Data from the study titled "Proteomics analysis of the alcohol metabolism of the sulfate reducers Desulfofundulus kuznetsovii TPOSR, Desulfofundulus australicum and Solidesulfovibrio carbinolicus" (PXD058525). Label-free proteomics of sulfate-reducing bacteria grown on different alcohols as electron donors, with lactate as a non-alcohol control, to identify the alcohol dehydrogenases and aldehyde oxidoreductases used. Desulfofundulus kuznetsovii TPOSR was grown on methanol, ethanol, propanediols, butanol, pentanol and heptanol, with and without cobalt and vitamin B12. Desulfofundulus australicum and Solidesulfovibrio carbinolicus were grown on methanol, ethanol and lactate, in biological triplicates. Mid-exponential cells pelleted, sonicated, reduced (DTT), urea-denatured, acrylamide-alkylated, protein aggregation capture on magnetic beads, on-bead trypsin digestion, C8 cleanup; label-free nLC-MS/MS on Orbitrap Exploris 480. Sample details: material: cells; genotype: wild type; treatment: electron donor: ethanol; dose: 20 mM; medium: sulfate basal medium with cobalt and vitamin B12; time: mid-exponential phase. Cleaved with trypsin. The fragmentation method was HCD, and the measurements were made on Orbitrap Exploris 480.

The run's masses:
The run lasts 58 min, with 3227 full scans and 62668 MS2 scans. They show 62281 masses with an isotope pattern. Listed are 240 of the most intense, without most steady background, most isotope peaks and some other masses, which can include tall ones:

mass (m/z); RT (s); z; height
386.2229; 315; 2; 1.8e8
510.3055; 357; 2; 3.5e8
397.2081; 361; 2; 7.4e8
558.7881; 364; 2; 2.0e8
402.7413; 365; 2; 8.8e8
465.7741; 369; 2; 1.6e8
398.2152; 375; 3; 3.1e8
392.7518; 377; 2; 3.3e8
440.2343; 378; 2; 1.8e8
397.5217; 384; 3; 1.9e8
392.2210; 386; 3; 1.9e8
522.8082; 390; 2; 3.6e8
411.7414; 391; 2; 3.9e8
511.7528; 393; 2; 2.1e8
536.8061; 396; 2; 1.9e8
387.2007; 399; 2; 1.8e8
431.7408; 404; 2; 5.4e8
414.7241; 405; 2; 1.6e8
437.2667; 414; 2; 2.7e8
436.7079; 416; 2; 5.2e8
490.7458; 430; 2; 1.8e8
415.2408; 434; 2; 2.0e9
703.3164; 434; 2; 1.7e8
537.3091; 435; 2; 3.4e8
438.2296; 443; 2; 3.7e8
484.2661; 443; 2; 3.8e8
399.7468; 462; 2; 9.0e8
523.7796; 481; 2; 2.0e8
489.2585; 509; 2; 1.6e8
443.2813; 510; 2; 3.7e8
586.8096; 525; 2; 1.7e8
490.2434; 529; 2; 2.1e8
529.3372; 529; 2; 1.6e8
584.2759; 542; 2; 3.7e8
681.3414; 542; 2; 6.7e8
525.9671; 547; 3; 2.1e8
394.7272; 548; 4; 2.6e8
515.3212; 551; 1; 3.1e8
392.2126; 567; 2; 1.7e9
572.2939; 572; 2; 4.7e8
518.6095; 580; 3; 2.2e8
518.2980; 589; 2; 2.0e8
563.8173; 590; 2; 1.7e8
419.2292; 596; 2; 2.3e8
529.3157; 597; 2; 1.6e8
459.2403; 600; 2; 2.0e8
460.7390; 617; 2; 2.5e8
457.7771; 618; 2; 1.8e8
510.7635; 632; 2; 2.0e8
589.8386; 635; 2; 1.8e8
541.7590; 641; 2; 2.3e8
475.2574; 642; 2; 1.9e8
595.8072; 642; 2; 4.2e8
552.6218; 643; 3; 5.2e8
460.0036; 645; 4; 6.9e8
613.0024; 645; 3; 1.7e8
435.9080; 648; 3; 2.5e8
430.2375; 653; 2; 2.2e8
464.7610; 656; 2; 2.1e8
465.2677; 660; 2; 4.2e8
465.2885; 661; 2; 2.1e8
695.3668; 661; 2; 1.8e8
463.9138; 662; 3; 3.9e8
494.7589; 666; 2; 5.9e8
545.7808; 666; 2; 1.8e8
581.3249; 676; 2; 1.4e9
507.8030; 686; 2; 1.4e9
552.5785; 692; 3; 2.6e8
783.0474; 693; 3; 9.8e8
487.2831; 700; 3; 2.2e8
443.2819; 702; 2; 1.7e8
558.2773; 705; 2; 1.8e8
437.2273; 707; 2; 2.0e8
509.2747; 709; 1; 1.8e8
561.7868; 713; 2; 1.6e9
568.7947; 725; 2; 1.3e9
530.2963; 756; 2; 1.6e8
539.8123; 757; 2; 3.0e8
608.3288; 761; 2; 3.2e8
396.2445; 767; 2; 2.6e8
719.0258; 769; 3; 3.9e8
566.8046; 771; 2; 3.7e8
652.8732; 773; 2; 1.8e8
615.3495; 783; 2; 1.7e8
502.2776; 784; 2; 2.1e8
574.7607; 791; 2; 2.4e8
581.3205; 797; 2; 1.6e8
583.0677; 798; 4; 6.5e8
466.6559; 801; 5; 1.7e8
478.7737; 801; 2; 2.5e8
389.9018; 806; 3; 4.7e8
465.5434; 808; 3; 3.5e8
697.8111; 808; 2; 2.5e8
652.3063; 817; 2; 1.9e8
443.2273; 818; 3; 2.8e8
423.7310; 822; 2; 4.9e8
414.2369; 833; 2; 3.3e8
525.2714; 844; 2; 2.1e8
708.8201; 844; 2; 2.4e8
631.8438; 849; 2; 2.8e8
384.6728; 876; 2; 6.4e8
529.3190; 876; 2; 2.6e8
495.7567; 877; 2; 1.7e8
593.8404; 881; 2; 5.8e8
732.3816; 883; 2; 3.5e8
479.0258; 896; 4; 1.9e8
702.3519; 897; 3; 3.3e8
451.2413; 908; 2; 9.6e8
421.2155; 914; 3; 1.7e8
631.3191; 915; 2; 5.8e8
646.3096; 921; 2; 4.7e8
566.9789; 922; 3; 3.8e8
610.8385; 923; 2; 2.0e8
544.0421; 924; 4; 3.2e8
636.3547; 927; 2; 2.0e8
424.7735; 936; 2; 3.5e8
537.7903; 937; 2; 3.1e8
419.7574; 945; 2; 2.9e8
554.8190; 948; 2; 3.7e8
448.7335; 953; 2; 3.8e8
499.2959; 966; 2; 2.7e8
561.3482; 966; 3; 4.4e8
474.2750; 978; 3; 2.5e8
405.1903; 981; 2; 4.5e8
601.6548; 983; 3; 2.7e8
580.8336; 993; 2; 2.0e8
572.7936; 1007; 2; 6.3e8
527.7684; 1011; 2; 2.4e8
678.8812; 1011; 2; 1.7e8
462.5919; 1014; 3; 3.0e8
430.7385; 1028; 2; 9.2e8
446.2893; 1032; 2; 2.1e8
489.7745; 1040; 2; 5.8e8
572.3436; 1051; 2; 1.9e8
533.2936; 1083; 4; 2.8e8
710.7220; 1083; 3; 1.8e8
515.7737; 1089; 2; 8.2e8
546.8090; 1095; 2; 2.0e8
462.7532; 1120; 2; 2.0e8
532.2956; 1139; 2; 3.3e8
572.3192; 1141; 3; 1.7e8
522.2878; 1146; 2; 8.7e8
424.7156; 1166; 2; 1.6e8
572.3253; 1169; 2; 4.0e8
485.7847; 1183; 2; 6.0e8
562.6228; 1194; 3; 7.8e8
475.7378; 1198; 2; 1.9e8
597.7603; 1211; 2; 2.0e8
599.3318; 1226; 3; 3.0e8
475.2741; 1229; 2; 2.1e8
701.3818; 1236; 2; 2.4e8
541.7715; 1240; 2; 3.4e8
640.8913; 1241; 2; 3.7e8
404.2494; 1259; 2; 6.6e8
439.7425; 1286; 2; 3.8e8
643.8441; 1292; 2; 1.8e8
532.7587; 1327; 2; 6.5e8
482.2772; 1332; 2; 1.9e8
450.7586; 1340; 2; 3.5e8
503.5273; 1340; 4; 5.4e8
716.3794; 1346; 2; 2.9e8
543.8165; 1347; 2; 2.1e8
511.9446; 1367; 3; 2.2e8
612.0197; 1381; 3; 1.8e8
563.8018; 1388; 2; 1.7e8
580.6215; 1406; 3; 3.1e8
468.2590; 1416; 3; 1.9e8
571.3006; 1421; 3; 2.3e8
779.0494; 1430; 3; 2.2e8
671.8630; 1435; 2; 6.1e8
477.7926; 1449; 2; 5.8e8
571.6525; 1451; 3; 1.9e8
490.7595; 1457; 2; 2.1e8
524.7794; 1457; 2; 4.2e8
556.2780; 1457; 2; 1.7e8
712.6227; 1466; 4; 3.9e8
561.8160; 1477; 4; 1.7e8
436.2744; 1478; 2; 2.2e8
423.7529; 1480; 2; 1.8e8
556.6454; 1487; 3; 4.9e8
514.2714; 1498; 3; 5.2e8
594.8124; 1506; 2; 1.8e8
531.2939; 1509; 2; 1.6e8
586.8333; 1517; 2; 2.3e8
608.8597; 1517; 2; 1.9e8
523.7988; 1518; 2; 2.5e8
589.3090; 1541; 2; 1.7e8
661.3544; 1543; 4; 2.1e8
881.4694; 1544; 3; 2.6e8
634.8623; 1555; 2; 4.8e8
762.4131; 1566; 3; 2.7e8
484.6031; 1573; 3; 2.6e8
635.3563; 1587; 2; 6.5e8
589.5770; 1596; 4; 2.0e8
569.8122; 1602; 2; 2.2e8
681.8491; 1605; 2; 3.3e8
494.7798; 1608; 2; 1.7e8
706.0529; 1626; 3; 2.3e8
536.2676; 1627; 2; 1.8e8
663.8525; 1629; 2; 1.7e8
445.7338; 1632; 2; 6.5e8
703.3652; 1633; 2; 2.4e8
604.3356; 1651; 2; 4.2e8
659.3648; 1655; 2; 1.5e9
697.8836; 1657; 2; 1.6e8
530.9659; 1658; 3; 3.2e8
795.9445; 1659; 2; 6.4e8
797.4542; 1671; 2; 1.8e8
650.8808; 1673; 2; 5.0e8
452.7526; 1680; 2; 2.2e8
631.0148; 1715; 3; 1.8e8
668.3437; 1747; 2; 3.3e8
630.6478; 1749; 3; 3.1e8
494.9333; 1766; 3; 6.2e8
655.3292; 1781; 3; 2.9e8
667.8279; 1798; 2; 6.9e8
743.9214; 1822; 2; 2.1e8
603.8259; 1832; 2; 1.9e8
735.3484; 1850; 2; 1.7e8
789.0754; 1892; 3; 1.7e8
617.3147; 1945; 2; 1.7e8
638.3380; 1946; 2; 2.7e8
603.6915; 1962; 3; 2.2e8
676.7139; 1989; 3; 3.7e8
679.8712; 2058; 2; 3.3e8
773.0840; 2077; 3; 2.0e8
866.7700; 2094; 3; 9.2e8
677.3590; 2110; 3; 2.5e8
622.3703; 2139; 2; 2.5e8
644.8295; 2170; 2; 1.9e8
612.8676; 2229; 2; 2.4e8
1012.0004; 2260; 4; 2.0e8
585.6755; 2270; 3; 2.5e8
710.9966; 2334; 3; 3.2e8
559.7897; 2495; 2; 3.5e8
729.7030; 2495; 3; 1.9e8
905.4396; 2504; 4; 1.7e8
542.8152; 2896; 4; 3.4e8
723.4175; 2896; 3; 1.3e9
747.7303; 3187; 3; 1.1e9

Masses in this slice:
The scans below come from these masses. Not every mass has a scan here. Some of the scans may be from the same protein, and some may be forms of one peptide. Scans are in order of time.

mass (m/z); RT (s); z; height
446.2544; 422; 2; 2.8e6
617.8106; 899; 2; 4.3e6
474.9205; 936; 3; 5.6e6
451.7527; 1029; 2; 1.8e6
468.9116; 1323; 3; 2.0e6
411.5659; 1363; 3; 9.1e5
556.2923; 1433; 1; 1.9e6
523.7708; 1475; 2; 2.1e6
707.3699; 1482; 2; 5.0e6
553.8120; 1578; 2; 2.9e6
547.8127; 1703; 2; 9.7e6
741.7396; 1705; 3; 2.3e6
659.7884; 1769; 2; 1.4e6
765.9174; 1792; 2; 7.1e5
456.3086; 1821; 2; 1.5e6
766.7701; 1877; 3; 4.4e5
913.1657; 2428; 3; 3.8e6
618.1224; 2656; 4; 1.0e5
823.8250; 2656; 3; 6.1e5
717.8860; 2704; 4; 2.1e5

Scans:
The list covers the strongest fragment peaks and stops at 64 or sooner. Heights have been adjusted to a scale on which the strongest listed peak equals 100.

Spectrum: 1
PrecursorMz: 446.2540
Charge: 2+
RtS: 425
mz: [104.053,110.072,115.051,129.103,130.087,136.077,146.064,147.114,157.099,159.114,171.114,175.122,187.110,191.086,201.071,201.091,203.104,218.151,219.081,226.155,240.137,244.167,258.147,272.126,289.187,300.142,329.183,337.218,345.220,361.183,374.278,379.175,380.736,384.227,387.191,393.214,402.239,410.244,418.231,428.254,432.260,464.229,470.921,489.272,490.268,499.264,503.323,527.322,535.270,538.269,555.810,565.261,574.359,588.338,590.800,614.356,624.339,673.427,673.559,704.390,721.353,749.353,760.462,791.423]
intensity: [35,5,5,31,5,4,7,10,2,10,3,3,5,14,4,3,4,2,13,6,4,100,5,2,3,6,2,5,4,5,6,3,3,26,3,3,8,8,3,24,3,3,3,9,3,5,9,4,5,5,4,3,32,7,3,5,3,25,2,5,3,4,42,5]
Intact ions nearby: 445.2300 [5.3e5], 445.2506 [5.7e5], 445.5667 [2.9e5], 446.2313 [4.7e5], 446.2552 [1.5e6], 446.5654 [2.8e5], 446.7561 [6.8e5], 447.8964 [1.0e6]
Best candidate: MSVAEKVK, probability 99%
Protein: Acyl carrier protein (acpP, A0A4P6HI70, Solidesulfovibrio carbinolicus)
Fragment assignments:
760.462  y7
104.053  immonium M
574.359  y5
129.103  y1-H2O
673.427  y6
428.254  int(VAEK)
191.086  a2
219.081  b2
147.114  y1
503.323  y4
374.278  y3
300.142  b3-H2O
337.218  y6(2+)
130.087  y1-NH3
258.147  int(SVA)
201.071  b2-H2O
240.137  int(SVA-H2O)
380.736  y7(2+)
387.191  int(SVAE)
329.183  int(AEK)

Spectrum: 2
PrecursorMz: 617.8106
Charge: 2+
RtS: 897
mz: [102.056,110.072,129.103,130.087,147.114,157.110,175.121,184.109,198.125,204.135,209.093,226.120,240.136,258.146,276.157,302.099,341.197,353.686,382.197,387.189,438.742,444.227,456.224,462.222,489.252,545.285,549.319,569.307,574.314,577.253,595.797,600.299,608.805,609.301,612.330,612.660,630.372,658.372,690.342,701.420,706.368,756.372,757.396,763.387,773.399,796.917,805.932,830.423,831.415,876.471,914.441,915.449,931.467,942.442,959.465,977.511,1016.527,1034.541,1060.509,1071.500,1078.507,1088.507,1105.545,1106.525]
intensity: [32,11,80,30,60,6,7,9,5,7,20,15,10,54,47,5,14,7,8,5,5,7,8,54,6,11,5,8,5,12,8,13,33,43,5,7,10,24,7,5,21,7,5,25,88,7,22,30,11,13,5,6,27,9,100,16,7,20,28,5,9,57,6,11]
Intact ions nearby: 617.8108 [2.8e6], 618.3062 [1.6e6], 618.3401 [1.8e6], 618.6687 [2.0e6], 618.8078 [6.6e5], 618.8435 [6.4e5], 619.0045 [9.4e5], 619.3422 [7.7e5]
Best candidate: RTWTIDGEEK, probability 99%
Protein: IMP cyclohydrolase (C3Y92_18775, A0A4P6I548, Solidesulfovibrio carbinolicus)
Fragment assignments:
959.465  b8
773.399  b6
129.103  y1-H2O
147.114  y1
1088.507  b9
462.222  y4
258.146  y2-H2O
276.157  y2
609.301  parent-NH3(2+)
608.805  parent-H2O(2+)
102.056  immonium E
130.087  y1-NH3
830.423  b7
1060.509  y9-H2O
931.467  a8
658.372  b5
577.253  y5
545.285  b4
630.372  a5
1078.507  y9
942.442  b8-NH3
756.372  b6-NH3
690.342  y6
387.189  y3-H2O
302.099  int(DGE)

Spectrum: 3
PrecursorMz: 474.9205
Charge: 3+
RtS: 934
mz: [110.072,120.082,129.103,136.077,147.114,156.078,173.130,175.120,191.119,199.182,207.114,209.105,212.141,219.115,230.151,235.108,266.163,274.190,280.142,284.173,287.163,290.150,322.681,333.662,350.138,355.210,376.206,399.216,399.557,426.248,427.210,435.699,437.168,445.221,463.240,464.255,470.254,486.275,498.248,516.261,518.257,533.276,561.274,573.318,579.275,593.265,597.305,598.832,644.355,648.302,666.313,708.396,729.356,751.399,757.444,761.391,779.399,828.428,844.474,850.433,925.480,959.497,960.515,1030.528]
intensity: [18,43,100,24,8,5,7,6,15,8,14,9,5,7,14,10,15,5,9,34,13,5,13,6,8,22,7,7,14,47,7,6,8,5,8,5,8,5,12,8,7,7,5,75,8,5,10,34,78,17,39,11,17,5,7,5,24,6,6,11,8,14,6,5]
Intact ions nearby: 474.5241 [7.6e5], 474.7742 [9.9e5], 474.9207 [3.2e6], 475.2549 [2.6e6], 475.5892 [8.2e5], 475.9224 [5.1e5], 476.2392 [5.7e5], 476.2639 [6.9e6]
Best candidate: TKYADSLAFAAHK, probability 99%
Protein: IMP cyclohydrolase (C3Y92_18775, A0A4P6I548, Solidesulfovibrio carbinolicus)
Fragment assignments:
129.103  y1-H2O
644.355  y6
573.318  y5
426.248  y4
120.082  immonium F
666.313  b6
284.173  y2
136.077  immonium Y
779.399  b7
355.210  y3
110.072  immonium H
648.302  b6-H2O
266.163  y2-H2O
191.119  int(AF-CO)
230.151  b2
207.114  int(YA-CO)
959.497  y9
287.163  y5(2+)
322.681  y6(2+)
850.433  b8
235.108  int(YA)
597.305  y11(2+)
209.105  int(AH)
280.142  int(AAH)
147.114  y1
350.138  int(YAD)
437.168  int(YADS)
579.275  b5
757.444  y7
219.115  int(AF)
427.210  int(FAAH)
333.662  b6(2+)
844.474  y8
761.391  b7-H2O
212.141  b2-H2O
290.150  int(AFA)
464.255  b4
1030.528  y10
751.399  a7
561.274  b5-H2O

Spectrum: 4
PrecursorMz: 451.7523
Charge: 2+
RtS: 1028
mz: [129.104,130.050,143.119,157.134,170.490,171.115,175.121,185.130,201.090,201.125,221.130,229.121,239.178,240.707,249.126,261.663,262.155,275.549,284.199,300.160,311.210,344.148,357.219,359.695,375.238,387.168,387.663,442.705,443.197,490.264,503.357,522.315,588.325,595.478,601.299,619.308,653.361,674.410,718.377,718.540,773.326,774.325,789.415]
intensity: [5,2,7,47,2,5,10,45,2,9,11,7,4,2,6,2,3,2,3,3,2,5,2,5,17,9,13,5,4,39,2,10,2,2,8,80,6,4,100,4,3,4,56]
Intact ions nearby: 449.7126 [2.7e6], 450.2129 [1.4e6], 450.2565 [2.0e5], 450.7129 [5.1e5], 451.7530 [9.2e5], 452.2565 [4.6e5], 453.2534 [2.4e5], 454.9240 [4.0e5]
Best candidate: LAVEDISR, probability 99%
Protein: Dephospho-CoA kinase (coaE, A0A4P6HKU9, Solidesulfovibrio carbinolicus)
Fragment assignments:
718.377  y6
619.308  y5
789.415  y7
157.134  a2
185.130  b2
490.264  y4
375.238  y3
175.121  y1
201.125  int(IS)
601.299  y5-H2O
143.119  int(AV-CO)
229.121  int(VE)
344.148  int(VED)
359.695  y6(2+)
171.115  int(AV)
262.155  y2
284.199  b3
300.160  int(AVE)

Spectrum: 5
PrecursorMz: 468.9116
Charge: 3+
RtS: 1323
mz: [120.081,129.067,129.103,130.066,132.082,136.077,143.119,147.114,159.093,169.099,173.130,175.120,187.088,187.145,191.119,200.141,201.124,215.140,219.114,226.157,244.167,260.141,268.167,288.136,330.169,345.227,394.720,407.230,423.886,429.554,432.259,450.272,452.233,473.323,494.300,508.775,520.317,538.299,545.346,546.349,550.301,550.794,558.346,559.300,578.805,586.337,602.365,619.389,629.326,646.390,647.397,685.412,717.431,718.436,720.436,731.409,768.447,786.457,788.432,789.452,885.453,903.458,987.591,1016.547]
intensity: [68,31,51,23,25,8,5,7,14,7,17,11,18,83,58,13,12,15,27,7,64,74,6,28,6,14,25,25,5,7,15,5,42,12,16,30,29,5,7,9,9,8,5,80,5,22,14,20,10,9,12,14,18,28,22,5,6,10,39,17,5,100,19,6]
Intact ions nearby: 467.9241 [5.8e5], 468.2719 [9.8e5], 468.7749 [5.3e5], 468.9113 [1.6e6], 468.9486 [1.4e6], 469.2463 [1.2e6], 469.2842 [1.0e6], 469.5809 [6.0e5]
Best candidate: TWTIDGEEKGLR, probability 99%
Protein: IMP cyclohydrolase (C3Y92_18775, A0A4P6I548, Solidesulfovibrio carbinolicus)
Fragment assignments:
903.458  y8
559.300  y10(2+)
260.141  a2
452.233  y8(2+)
788.432  y7
508.775  y9(2+)
288.136  b2
394.720  y7(2+)
345.227  y3
159.093  immonium W
602.365  y5
473.323  y4
175.120  y1
1016.547  y9
330.169  int(TID)
885.453  y8-H2O
731.409  y6
Likely interfering peptide: AFAKPAVTVIYPK (3+, m/z 468.95): y1 147.114, b2 219.114, y2 244.167, y3 407.230, y4 520.317, b6 586.337, y5 619.389, b7 685.412, y6 720.436, b8 786.457, y9 987.591

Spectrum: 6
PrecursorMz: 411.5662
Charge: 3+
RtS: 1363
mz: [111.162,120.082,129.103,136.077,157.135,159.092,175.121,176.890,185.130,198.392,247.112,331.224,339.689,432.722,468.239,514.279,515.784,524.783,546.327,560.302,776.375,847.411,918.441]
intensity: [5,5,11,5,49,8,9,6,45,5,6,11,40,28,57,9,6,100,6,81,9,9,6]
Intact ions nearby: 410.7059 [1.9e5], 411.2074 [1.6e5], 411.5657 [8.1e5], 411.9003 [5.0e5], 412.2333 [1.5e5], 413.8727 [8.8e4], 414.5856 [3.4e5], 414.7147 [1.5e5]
Best candidate: LALAADFAERR, probability 99%
Protein: Dephospho-CoA kinase (coaE, A0A4P6HKU9, Solidesulfovibrio carbinolicus)
Fragment assignments:
524.783  y9(2+)
560.302  y10(2+)
468.239  y8(2+)
157.135  a2
185.130  b2
339.689  y5(2+)
432.722  y7(2+)
331.224  y2
847.411  y7-NH3
776.375  y6-NH3
175.121  y1
514.279  y4-NH3
918.441  y8-NH3
515.784  y9-H2O(2+)
120.082  immonium F

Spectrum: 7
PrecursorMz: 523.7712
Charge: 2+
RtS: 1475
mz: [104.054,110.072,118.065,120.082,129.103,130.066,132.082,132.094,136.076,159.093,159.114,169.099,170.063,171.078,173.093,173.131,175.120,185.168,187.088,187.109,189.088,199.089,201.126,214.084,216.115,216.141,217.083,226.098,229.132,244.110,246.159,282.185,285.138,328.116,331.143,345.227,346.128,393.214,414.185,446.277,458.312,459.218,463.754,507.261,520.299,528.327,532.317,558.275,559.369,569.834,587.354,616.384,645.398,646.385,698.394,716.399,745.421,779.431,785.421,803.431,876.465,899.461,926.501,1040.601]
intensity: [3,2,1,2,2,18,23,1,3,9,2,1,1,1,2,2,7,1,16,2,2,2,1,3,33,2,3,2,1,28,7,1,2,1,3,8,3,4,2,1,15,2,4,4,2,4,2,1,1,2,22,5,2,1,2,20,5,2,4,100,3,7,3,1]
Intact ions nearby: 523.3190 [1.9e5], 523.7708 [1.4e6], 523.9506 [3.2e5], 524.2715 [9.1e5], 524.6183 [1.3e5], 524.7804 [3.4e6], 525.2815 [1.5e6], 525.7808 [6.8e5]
Best candidate: GWSEELVAR, probability 99%
Protein: Dephospho-CoA kinase (coaE, A0A4P6HKU9, Solidesulfovibrio carbinolicus)
Fragment assignments:
803.431  y7
216.115  a2
244.110  b2
587.354  y5
716.399  y6
458.312  y4
159.093  immonium W
345.227  y3
246.159  y2
175.120  y1
393.214  y7-H2O(2+)
785.421  y7-H2O
331.143  b3
346.128  int(SEE)
217.083  int(SE)
698.394  y6-H2O
189.088  int(SE-CO)
226.098  b2-H2O
328.116  int(SEE-H2O)
229.132  y2-NH3

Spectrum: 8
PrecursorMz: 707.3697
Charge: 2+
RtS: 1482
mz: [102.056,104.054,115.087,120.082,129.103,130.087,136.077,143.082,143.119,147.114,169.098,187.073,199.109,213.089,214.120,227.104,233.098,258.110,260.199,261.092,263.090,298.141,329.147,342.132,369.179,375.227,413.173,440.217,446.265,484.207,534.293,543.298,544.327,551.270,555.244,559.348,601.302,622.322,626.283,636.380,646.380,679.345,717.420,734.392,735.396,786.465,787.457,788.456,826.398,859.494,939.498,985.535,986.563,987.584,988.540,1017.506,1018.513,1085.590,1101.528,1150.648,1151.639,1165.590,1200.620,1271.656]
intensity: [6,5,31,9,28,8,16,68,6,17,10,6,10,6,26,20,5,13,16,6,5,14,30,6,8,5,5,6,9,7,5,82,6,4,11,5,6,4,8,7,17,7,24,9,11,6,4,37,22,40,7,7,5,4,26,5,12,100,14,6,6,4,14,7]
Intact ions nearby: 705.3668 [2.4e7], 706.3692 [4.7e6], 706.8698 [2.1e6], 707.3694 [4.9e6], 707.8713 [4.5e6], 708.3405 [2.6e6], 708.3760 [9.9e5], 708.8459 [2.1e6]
Best candidate: AAADPEAAASLADIK, probability 99%
Protein: IMP cyclohydrolase (C3Y92_18775, A0A4P6I548, Solidesulfovibrio carbinolicus)
Fragment assignments:
1085.590  y11
543.298  y11(2+)
143.082  b2
859.494  y9
788.456  y8
115.087  a2
329.147  b4
129.103  y1-H2O
988.540  y10
214.120  b3
717.420  y7
227.104  int(PE)
147.114  y1
646.380  y6
260.199  y2
298.141  int(PEA)
1200.620  y12
258.110  int(AAD)
555.244  b6
199.109  int(PE-CO)
446.265  y4
130.087  y1-NH3
626.283  b7
369.179  int(PEAA)
1271.656  y13
440.217  int(PEAAA)
342.132  int(DPE)
187.073  int(AD)
102.056  immonium E
213.089  int(DP)
375.227  y3
534.293  y11-H2O(2+)
559.348  y5

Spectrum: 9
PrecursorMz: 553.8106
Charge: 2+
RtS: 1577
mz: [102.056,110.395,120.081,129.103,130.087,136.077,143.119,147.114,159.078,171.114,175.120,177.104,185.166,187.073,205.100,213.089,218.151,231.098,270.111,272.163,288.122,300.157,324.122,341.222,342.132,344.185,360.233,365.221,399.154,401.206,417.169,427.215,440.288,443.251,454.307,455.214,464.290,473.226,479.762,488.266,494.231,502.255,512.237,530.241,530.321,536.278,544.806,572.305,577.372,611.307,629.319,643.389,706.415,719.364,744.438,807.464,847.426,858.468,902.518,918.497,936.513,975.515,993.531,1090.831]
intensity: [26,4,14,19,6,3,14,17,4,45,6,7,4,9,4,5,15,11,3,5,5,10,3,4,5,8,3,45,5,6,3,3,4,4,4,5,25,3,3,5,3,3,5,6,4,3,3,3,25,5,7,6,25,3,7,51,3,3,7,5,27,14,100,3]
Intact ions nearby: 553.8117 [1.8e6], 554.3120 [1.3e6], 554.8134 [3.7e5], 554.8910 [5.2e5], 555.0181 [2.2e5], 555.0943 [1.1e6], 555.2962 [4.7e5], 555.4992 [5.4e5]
Best candidate: LGETELVFAK, probability 99%
Protein: IMP cyclohydrolase (C3Y92_18775, A0A4P6I548, Solidesulfovibrio carbinolicus)
Fragment assignments:
993.531  y9
807.464  y7
365.221  y3
171.114  b2
936.513  y8
102.056  immonium E
706.415  y6
464.290  y4
577.372  y5
129.103  y1-H2O
147.114  y1
218.151  y2
975.515  y9-H2O
143.119  a2
120.081  immonium F
231.098  int(ET)
300.157  b3
187.073  int(GE)
344.185  int(TEL)
401.206  b4
130.087  y1-NH3
918.497  y8-H2O
288.122  int(GET)
488.266  y9-H2O(2+)
272.163  a3
512.237  b5-H2O
213.089  int(ET-H2O)
159.078  int(GE-CO)
443.251  int(TELV)
544.806  parent-H2O(2+)
473.226  int(ETEL)
360.233  int(LVF)
270.111  int(GET-H2O)

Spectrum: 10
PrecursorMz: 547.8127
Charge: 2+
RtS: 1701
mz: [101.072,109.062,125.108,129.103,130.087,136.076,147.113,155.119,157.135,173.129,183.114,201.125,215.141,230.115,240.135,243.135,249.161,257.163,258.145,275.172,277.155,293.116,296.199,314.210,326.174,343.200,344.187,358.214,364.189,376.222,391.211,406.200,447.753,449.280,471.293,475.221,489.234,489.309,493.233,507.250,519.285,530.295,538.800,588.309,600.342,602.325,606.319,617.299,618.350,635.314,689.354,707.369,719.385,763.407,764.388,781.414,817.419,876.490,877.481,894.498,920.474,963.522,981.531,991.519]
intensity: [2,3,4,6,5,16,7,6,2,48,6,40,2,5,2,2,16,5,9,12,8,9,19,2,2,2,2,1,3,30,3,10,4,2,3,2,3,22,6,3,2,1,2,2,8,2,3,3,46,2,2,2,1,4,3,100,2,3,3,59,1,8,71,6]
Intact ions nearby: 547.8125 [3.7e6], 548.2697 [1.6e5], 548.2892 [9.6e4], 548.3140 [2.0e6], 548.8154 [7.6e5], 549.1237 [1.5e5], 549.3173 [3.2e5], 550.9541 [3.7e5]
Best candidate: LSLYELTQK, probability 99%
Protein: IMP cyclohydrolase (C3Y92_18775, A0A4P6I548, Solidesulfovibrio carbinolicus)
Fragment assignments:
781.414  y6
981.531  y8
894.498  y7
173.129  a2
618.350  y5
201.125  b2
376.222  y3
489.309  y4
296.199  b3-H2O
136.076  immonium Y
249.161  int(LY-CO)
275.172  y2
406.200  int(LYE)
293.116  int(YE)
258.145  y2-NH3
277.155  int(LY)
963.522  y8-H2O
600.342  y5-H2O
147.113  y1
129.103  y1-H2O
183.114  b2-H2O
493.233  int(SLYE)
230.115  int(TQ)
257.163  y2-H2O
130.087  y1-NH3
763.407  y6-H2O
447.753  y7(2+)
391.211  y6(2+)
606.319  b5
507.250  int(YELT)
764.388  y6-NH3
471.293  y4-H2O
876.490  y7-H2O
364.189  int(SLY)
344.187  int(ELT)
215.141  int(LT)
326.174  int(ELT-H2O)
343.200  int(LTQ)
588.309  b5-H2O
314.210  b3
243.135  int(EL)
101.072  immonium Q
519.285  int(LYEL)
358.214  y3-H2O

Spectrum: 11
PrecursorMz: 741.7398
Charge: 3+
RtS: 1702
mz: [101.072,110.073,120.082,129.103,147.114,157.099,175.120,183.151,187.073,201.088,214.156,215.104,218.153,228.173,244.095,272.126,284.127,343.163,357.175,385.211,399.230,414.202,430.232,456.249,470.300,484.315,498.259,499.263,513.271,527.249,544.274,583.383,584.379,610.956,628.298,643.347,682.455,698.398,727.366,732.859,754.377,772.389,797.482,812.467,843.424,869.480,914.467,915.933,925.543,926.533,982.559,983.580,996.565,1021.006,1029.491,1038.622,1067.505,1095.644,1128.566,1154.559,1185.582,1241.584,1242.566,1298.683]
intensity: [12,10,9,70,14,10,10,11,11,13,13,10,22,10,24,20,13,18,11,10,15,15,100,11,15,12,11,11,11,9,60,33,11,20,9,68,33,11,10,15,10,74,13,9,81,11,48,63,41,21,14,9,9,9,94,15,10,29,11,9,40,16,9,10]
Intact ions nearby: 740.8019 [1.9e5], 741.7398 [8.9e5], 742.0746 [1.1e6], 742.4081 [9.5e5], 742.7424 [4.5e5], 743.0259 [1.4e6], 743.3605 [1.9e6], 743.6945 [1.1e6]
Best candidate: VKEIIVDQLGVDAAEVNPDAK, probability 99%
Protein: Acyl carrier protein (acpP, A0A4P6HI70, Solidesulfovibrio carbinolicus)
Fragment assignments:
430.232  y4
1029.491  y10
843.424  y8
772.389  y7
129.103  y1-H2O
643.347  y6
544.274  y5
914.467  y9
925.543  b8
1185.582  y12
682.455  b6
583.383  b5
1095.644  b10
244.095  int(DQ)
218.153  y2
272.126  int(GVD)
343.163  int(VDQ)
470.300  b4
414.202  int(DQLG)
1038.622  b9
147.114  y1
797.482  b7
201.088  int(AE)
284.127  int(PDA)
101.072  immonium Q
484.315  int(KEII)
1128.566  y11
187.073  int(DA)
456.249  int(IVDQ)
157.099  int(GV)
215.104  int(VD)
228.173  b2
754.377  y7-H2O
385.211  int(LGVD)
1298.683  y13
527.249  y5-NH3

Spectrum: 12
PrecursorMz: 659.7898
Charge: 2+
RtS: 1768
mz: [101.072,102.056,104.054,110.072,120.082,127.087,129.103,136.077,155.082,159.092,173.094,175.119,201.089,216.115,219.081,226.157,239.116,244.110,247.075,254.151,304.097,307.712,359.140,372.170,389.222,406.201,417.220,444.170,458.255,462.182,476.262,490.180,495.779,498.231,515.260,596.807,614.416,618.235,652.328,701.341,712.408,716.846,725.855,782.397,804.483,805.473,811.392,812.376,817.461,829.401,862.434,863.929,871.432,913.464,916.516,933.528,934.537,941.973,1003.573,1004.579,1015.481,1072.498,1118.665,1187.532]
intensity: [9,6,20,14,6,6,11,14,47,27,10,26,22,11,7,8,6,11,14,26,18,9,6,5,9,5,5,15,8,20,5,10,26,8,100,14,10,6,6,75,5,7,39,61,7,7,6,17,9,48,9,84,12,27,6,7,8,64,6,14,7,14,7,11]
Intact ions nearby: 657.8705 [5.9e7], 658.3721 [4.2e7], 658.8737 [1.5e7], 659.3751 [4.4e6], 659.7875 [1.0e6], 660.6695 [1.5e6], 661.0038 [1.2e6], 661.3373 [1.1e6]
Best candidate: MDGWQWPQDR, probability 99%
Protein: Dephospho-CoA kinase (coaE, A0A4P6HKU9, Solidesulfovibrio carbinolicus)
Fragment assignments:
515.260  y4
701.341  y5
829.401  y6
159.092  immonium W
175.119  y1
104.054  immonium M
462.182  a4
304.097  b3
812.376  y6-NH3
1072.498  y8
247.075  b2
1187.532  y9
490.180  b4
101.072  immonium Q
498.231  y4-NH3
1015.481  y7
219.081  a2
618.235  b5
811.392  y6-H2O
406.201  y6-H2O(2+)
372.170  int(GWQ)

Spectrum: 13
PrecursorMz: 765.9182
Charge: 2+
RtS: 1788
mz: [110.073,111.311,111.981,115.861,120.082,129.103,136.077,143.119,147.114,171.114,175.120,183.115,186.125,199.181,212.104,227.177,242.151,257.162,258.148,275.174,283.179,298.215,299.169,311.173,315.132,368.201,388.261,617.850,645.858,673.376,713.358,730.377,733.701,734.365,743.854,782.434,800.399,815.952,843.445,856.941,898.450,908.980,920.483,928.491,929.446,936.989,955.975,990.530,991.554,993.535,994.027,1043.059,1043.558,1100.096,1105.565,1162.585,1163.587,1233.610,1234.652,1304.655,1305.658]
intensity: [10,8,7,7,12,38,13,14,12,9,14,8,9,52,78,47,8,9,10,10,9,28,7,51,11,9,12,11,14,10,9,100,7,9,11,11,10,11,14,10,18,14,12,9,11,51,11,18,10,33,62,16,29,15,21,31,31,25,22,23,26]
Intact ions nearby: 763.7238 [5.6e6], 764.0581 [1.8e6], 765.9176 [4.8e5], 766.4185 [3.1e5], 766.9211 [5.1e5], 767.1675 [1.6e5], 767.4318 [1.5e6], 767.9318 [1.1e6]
Best candidate: ILAAGDFLPAQATDK, probability 99%
Protein: IMP cyclohydrolase (C3Y92_18775, A0A4P6I548, Solidesulfovibrio carbinolicus)
Fragment assignments:
730.377  y7
199.181  a2
227.177  b2
129.103  y1-H2O
1163.587  y11 13C
1162.585  y11
298.215  b3
1305.658  y13 13C
1233.610  y12
1304.655  y13
1105.565  y10
990.530  y9
843.445  y8
147.114  y1
120.082  immonium F
315.132  int(AAGD)
713.358  y7-NH3

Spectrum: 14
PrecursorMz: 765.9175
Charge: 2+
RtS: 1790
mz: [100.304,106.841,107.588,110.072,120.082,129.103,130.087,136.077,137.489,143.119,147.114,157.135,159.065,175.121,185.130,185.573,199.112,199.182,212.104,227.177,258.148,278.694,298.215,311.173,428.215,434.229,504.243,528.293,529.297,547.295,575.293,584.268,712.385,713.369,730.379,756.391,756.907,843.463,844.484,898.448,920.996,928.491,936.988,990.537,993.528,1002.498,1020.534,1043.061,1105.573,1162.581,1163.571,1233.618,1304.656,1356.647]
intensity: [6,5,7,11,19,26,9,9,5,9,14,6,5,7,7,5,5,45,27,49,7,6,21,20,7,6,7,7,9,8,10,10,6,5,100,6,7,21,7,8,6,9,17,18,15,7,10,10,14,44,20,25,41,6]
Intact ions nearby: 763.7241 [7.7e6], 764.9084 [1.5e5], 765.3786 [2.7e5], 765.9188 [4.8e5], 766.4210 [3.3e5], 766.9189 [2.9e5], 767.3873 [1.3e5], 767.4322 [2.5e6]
Same precursor as scan 13 and at about the same time. The peaks in common include scan 13's b3, y1, y7, y8, y9, y11, y12 and y13.
Best candidate: ILAAGDFLPAQATDK, probability 99%
Protein: IMP cyclohydrolase (C3Y92_18775, A0A4P6I548, Solidesulfovibrio carbinolicus)
Fragment assignments:
730.379  y7
227.177  b2
199.182  a2
1162.581  y11
1304.656  y13
129.103  y1-H2O
1233.618  y12
298.215  b3
843.463  y8
120.082  immonium F
990.537  y9
147.114  y1
584.268  int(PAQATD)
130.087  y1-NH3
185.130  int(LA)
756.907  parent-H2O(2+)
434.229  y4
157.135  int(LA-CO)

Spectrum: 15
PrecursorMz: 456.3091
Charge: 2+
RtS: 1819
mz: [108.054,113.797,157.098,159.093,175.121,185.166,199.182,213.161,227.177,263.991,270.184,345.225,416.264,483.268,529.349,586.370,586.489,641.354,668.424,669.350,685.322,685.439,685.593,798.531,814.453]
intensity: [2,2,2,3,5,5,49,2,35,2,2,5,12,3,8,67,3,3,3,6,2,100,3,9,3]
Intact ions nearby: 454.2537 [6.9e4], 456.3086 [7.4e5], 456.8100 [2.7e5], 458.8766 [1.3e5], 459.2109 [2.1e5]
Best candidate: LLVGLAGLR, probability 99%
Protein: Dephospho-CoA kinase (coaE, A0A4P6HKU9, Solidesulfovibrio carbinolicus)
Fragment assignments:
685.439  y7
586.370  y6
199.182  a2
227.177  b2
416.264  y4
798.531  y8
529.349  y5
175.121  y1
345.225  y3
185.166  int(LV-CO)
270.184  int(LVG)
157.098  int(VG)
213.161  int(LV)

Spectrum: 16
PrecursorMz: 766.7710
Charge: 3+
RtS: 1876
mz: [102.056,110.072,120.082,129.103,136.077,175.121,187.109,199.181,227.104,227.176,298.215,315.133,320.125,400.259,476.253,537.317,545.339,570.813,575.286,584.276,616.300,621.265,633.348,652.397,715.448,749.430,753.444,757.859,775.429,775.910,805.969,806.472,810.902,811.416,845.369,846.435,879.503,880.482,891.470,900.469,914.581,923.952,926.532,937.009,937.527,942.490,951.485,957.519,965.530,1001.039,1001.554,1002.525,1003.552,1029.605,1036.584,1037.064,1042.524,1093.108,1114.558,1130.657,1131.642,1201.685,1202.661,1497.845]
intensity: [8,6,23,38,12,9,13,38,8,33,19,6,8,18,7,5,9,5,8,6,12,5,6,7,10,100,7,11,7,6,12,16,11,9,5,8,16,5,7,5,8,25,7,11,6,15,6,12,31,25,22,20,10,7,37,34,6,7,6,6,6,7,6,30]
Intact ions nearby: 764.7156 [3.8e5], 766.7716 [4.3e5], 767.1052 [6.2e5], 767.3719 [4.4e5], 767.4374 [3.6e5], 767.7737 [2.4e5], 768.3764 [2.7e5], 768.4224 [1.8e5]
Against scan 13, this peptide measures about 767.47 Da heavier. Recurring here: scan 13's b2 and b3. Shifted by that mass: scan 13's y1 to 914.581 (y9 here), y7 to 1497.845 (y15 here).
Best candidate: ILAAGDFLPAQATDKAGITVVAR, probability 99%
Protein: IMP cyclohydrolase (C3Y92_18775, A0A4P6I548, Solidesulfovibrio carbinolicus)
Fragment assignments:
749.430  y15(2+)
199.181  a2
227.176  b2
965.530  y19(2+)
1497.845  y15
1001.039  y20(2+)
120.082  immonium F
298.215  b3
806.472  y16(2+) 13C
879.503  y17(2+)
805.969  y16(2+)
937.009  y18(2+)
715.448  y7
175.121  y1
545.339  y5
320.125  int(GDF)
914.581  y9
1201.685  y12
1093.108  y22(2+)
1029.605  y10
315.133  int(AAGD)
1130.657  y11
880.482  b9-H2O

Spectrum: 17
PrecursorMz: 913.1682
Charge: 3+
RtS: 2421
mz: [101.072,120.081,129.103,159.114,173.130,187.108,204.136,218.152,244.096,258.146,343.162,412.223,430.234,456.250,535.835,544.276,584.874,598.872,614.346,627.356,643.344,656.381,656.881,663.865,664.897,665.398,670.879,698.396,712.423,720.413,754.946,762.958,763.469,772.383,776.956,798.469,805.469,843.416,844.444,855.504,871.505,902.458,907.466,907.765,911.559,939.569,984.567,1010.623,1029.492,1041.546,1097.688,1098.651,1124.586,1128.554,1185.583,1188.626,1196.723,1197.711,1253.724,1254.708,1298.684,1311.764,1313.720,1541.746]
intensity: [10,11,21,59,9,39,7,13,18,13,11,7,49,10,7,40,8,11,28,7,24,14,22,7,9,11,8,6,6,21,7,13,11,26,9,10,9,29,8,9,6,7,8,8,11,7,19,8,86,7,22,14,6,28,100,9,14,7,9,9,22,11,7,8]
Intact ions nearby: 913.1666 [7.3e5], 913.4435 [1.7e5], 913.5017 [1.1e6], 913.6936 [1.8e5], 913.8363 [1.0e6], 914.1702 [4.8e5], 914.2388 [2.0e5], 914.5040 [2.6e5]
Compared with scan 11, this peptide measures about 514.29 Da heavier. Shared peaks include that scan's y5, y6, y7, y8, y10, y11, y12 and y13. Moved by the same mass: scan 11's b4 to 984.567 (b9 here), b6 to 1196.723 (b11 here), b7 to 1311.764 (b12 here).
Best candidate: SVAEKVKEIIVDQLGVDAAEVNPDAK, probability 99%
Protein: Acyl carrier protein (acpP, A0A4P6HI70, Solidesulfovibrio carbinolicus)
Fragment assignments:
1185.583  y12
1029.492  y10
159.114  a2
430.234  y4
544.276  y5
187.108  b2
843.416  y8
614.346  b6
1128.554  y11
772.383  y7
643.344  y6
1298.684  y13
656.881  b12(2+) 13C
720.413  b13(2+)
129.103  y1-H2O
984.567  b9
244.096  int(DQ)
656.381  b12(2+)
1196.723  b11
218.152  y2
258.146  b3
343.162  int(VDQ)
1311.764  b12
598.872  b11(2+)
456.250  int(IVDQ)
101.072  immonium Q
776.956  b14(2+)
805.469  b15(2+)
1541.746  y15
412.223  y4-H2O
871.505  b8

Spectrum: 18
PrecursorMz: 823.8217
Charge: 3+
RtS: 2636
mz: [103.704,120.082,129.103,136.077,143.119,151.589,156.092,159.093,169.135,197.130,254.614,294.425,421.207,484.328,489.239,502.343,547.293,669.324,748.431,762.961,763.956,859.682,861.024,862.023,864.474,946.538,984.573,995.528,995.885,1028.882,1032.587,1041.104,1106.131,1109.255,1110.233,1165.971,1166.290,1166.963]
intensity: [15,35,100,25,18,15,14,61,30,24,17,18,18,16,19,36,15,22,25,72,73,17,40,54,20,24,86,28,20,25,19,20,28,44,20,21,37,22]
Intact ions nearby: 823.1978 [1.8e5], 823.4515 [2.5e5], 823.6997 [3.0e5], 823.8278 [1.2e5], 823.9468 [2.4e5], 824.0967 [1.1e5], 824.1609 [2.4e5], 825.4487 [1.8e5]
Best candidate: IFKLPGLAQLDKLVGQPYLDLK, probability 60% or anything else, probability 40%
Protein: IMP cyclohydrolase (C3Y92_18775, A0A4P6I548, Solidesulfovibrio carbinolicus), if the peptide is right
Fragment assignments:
129.103  y1-H2O
984.573  y18(2+)
502.343  b4
120.082  immonium F
136.077  immonium Y
748.431  y6
1041.104  y19(2+)
489.239  int(PYLD)
1032.587  y9
484.328  b4-H2O

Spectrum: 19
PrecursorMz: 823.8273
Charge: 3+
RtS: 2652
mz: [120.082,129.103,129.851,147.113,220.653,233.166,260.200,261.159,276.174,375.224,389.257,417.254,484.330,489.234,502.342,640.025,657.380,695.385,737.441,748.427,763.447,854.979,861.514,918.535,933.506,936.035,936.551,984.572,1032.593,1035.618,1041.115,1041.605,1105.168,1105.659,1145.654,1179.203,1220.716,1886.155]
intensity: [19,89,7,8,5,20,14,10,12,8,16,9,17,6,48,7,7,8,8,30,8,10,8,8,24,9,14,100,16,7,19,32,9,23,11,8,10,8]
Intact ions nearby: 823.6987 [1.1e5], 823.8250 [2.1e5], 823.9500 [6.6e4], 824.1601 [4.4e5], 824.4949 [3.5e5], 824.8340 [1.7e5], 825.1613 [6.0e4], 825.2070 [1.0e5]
Best candidate: IFKLPGLAQLDKLVGQPYLDLK, probability 90%
Protein: IMP cyclohydrolase (C3Y92_18775, A0A4P6I548, Solidesulfovibrio carbinolicus)
Fragment assignments:
984.572  y18(2+)
129.103  y1-H2O
502.342  b4
748.427  y6
933.506  y8
233.166  a2
120.082  immonium F
1041.115  y19(2+)
484.330  b4-H2O
1032.593  y19-NH3(2+)
389.257  b3
260.200  y2
276.174  int(FK)
1145.654  y10
261.159  b2
1105.168  y20(2+)
936.035  y17(2+)
861.514  b16(2+)
375.224  y3
147.113  y1
489.234  int(PYLD)

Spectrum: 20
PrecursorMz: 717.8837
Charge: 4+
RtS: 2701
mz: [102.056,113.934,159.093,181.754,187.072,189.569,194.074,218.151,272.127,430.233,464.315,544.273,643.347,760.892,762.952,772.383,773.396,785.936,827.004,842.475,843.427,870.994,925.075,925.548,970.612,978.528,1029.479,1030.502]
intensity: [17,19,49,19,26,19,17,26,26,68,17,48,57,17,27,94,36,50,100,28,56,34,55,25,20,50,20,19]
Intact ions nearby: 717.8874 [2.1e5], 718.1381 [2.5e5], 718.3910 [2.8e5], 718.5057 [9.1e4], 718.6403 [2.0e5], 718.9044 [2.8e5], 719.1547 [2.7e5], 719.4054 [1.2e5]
Compared with scan 17, the neutral mass is about 131.02 Da heavier. The peaks in common include scan 17's y2, y4, y5, y6, y7, y8 and y10. Moved by the same mass, divided by the ion's charge: scan 17's b13(2+) to 785.936 (b14(2+) here), b14(2+) to 842.475 (b15(2+) here), b15(2+) to 870.994 (b16(2+) here).
Best candidate: MSVAEKVKEIIVDQLGVDAAEVNPDAK, probability 90%
Protein: Acyl carrier protein (acpP, A0A4P6HI70, Solidesulfovibrio carbinolicus)
Fragment assignments:
772.383  y7
430.233  y4
643.347  y6
843.427  y8
785.936  b14(2+)
544.273  y5
870.994  b16(2+)
842.475  b15(2+)
272.127  int(GVD)
187.072  int(DA)
218.151  y2
1029.479  y10
102.056  immonium E

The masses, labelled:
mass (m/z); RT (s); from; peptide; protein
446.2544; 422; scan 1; MSVAEKVK; acpP
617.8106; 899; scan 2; RTWTIDGEEK; IMP cyclohydrolase (A0A4P6I548)
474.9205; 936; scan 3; TKYADSLAFAAHK; IMP cyclohydrolase (A0A4P6I548)
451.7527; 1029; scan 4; LAVEDISR; coaE
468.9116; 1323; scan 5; TWTIDGEEKGLR; IMP cyclohydrolase (A0A4P6I548)
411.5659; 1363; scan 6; LALAADFAERR; coaE
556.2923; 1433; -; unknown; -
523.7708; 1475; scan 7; GWSEELVAR; coaE
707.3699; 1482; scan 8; AAADPEAAASLADIK; IMP cyclohydrolase (A0A4P6I548)
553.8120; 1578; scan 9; LGETELVFAK; IMP cyclohydrolase (A0A4P6I548)
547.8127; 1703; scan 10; LSLYELTQK; IMP cyclohydrolase (A0A4P6I548)
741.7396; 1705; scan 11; VKEIIVDQLGVDAAEVNPDAK; acpP
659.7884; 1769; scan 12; MDGWQWPQDR; coaE
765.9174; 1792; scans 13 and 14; ILAAGDFLPAQATDK; IMP cyclohydrolase (A0A4P6I548)
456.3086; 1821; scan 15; LLVGLAGLR; coaE
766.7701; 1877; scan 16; ILAAGDFLPAQATDKAGITVVAR; IMP cyclohydrolase (A0A4P6I548)
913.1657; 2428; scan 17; SVAEKVKEIIVDQLGVDAAEVNPDAK; acpP
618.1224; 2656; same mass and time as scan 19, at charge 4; IFKLPGLAQLDKLVGQPYLDLK; IMP cyclohydrolase (A0A4P6I548)
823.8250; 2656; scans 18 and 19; IFKLPGLAQLDKLVGQPYLDLK; IMP cyclohydrolase (A0A4P6I548)
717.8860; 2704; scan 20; MSVAEKVKEIIVDQLGVDAAEVNPDAK; acpP

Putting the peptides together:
- Scans 1, 11, 17 and 20: 4 peptides of Acyl carrier protein (acpP, A0A4P6HI70, Solidesulfovibrio carbinolicus). These scans cover residues 1-27 of its 78 residues.
- Scans 2, 3, 5, 8, 9, 10, 13, 14, 16 and 19: 9 peptides of IMP cyclohydrolase (C3Y92_18775, A0A4P6I548, Solidesulfovibrio carbinolicus). These scans cover residues 24-46, 200-221, 238-260 and 316-352 of its 425 residues. Scan 18 may belong here too.
- Scans 4, 6, 7, 12 and 15: 5 peptides of Dephospho-CoA kinase (coaE, A0A4P6HKU9, Solidesulfovibrio carbinolicus). These scans cover residues 33-40, 164-174, 473-491 and 516-524 of its 551 residues.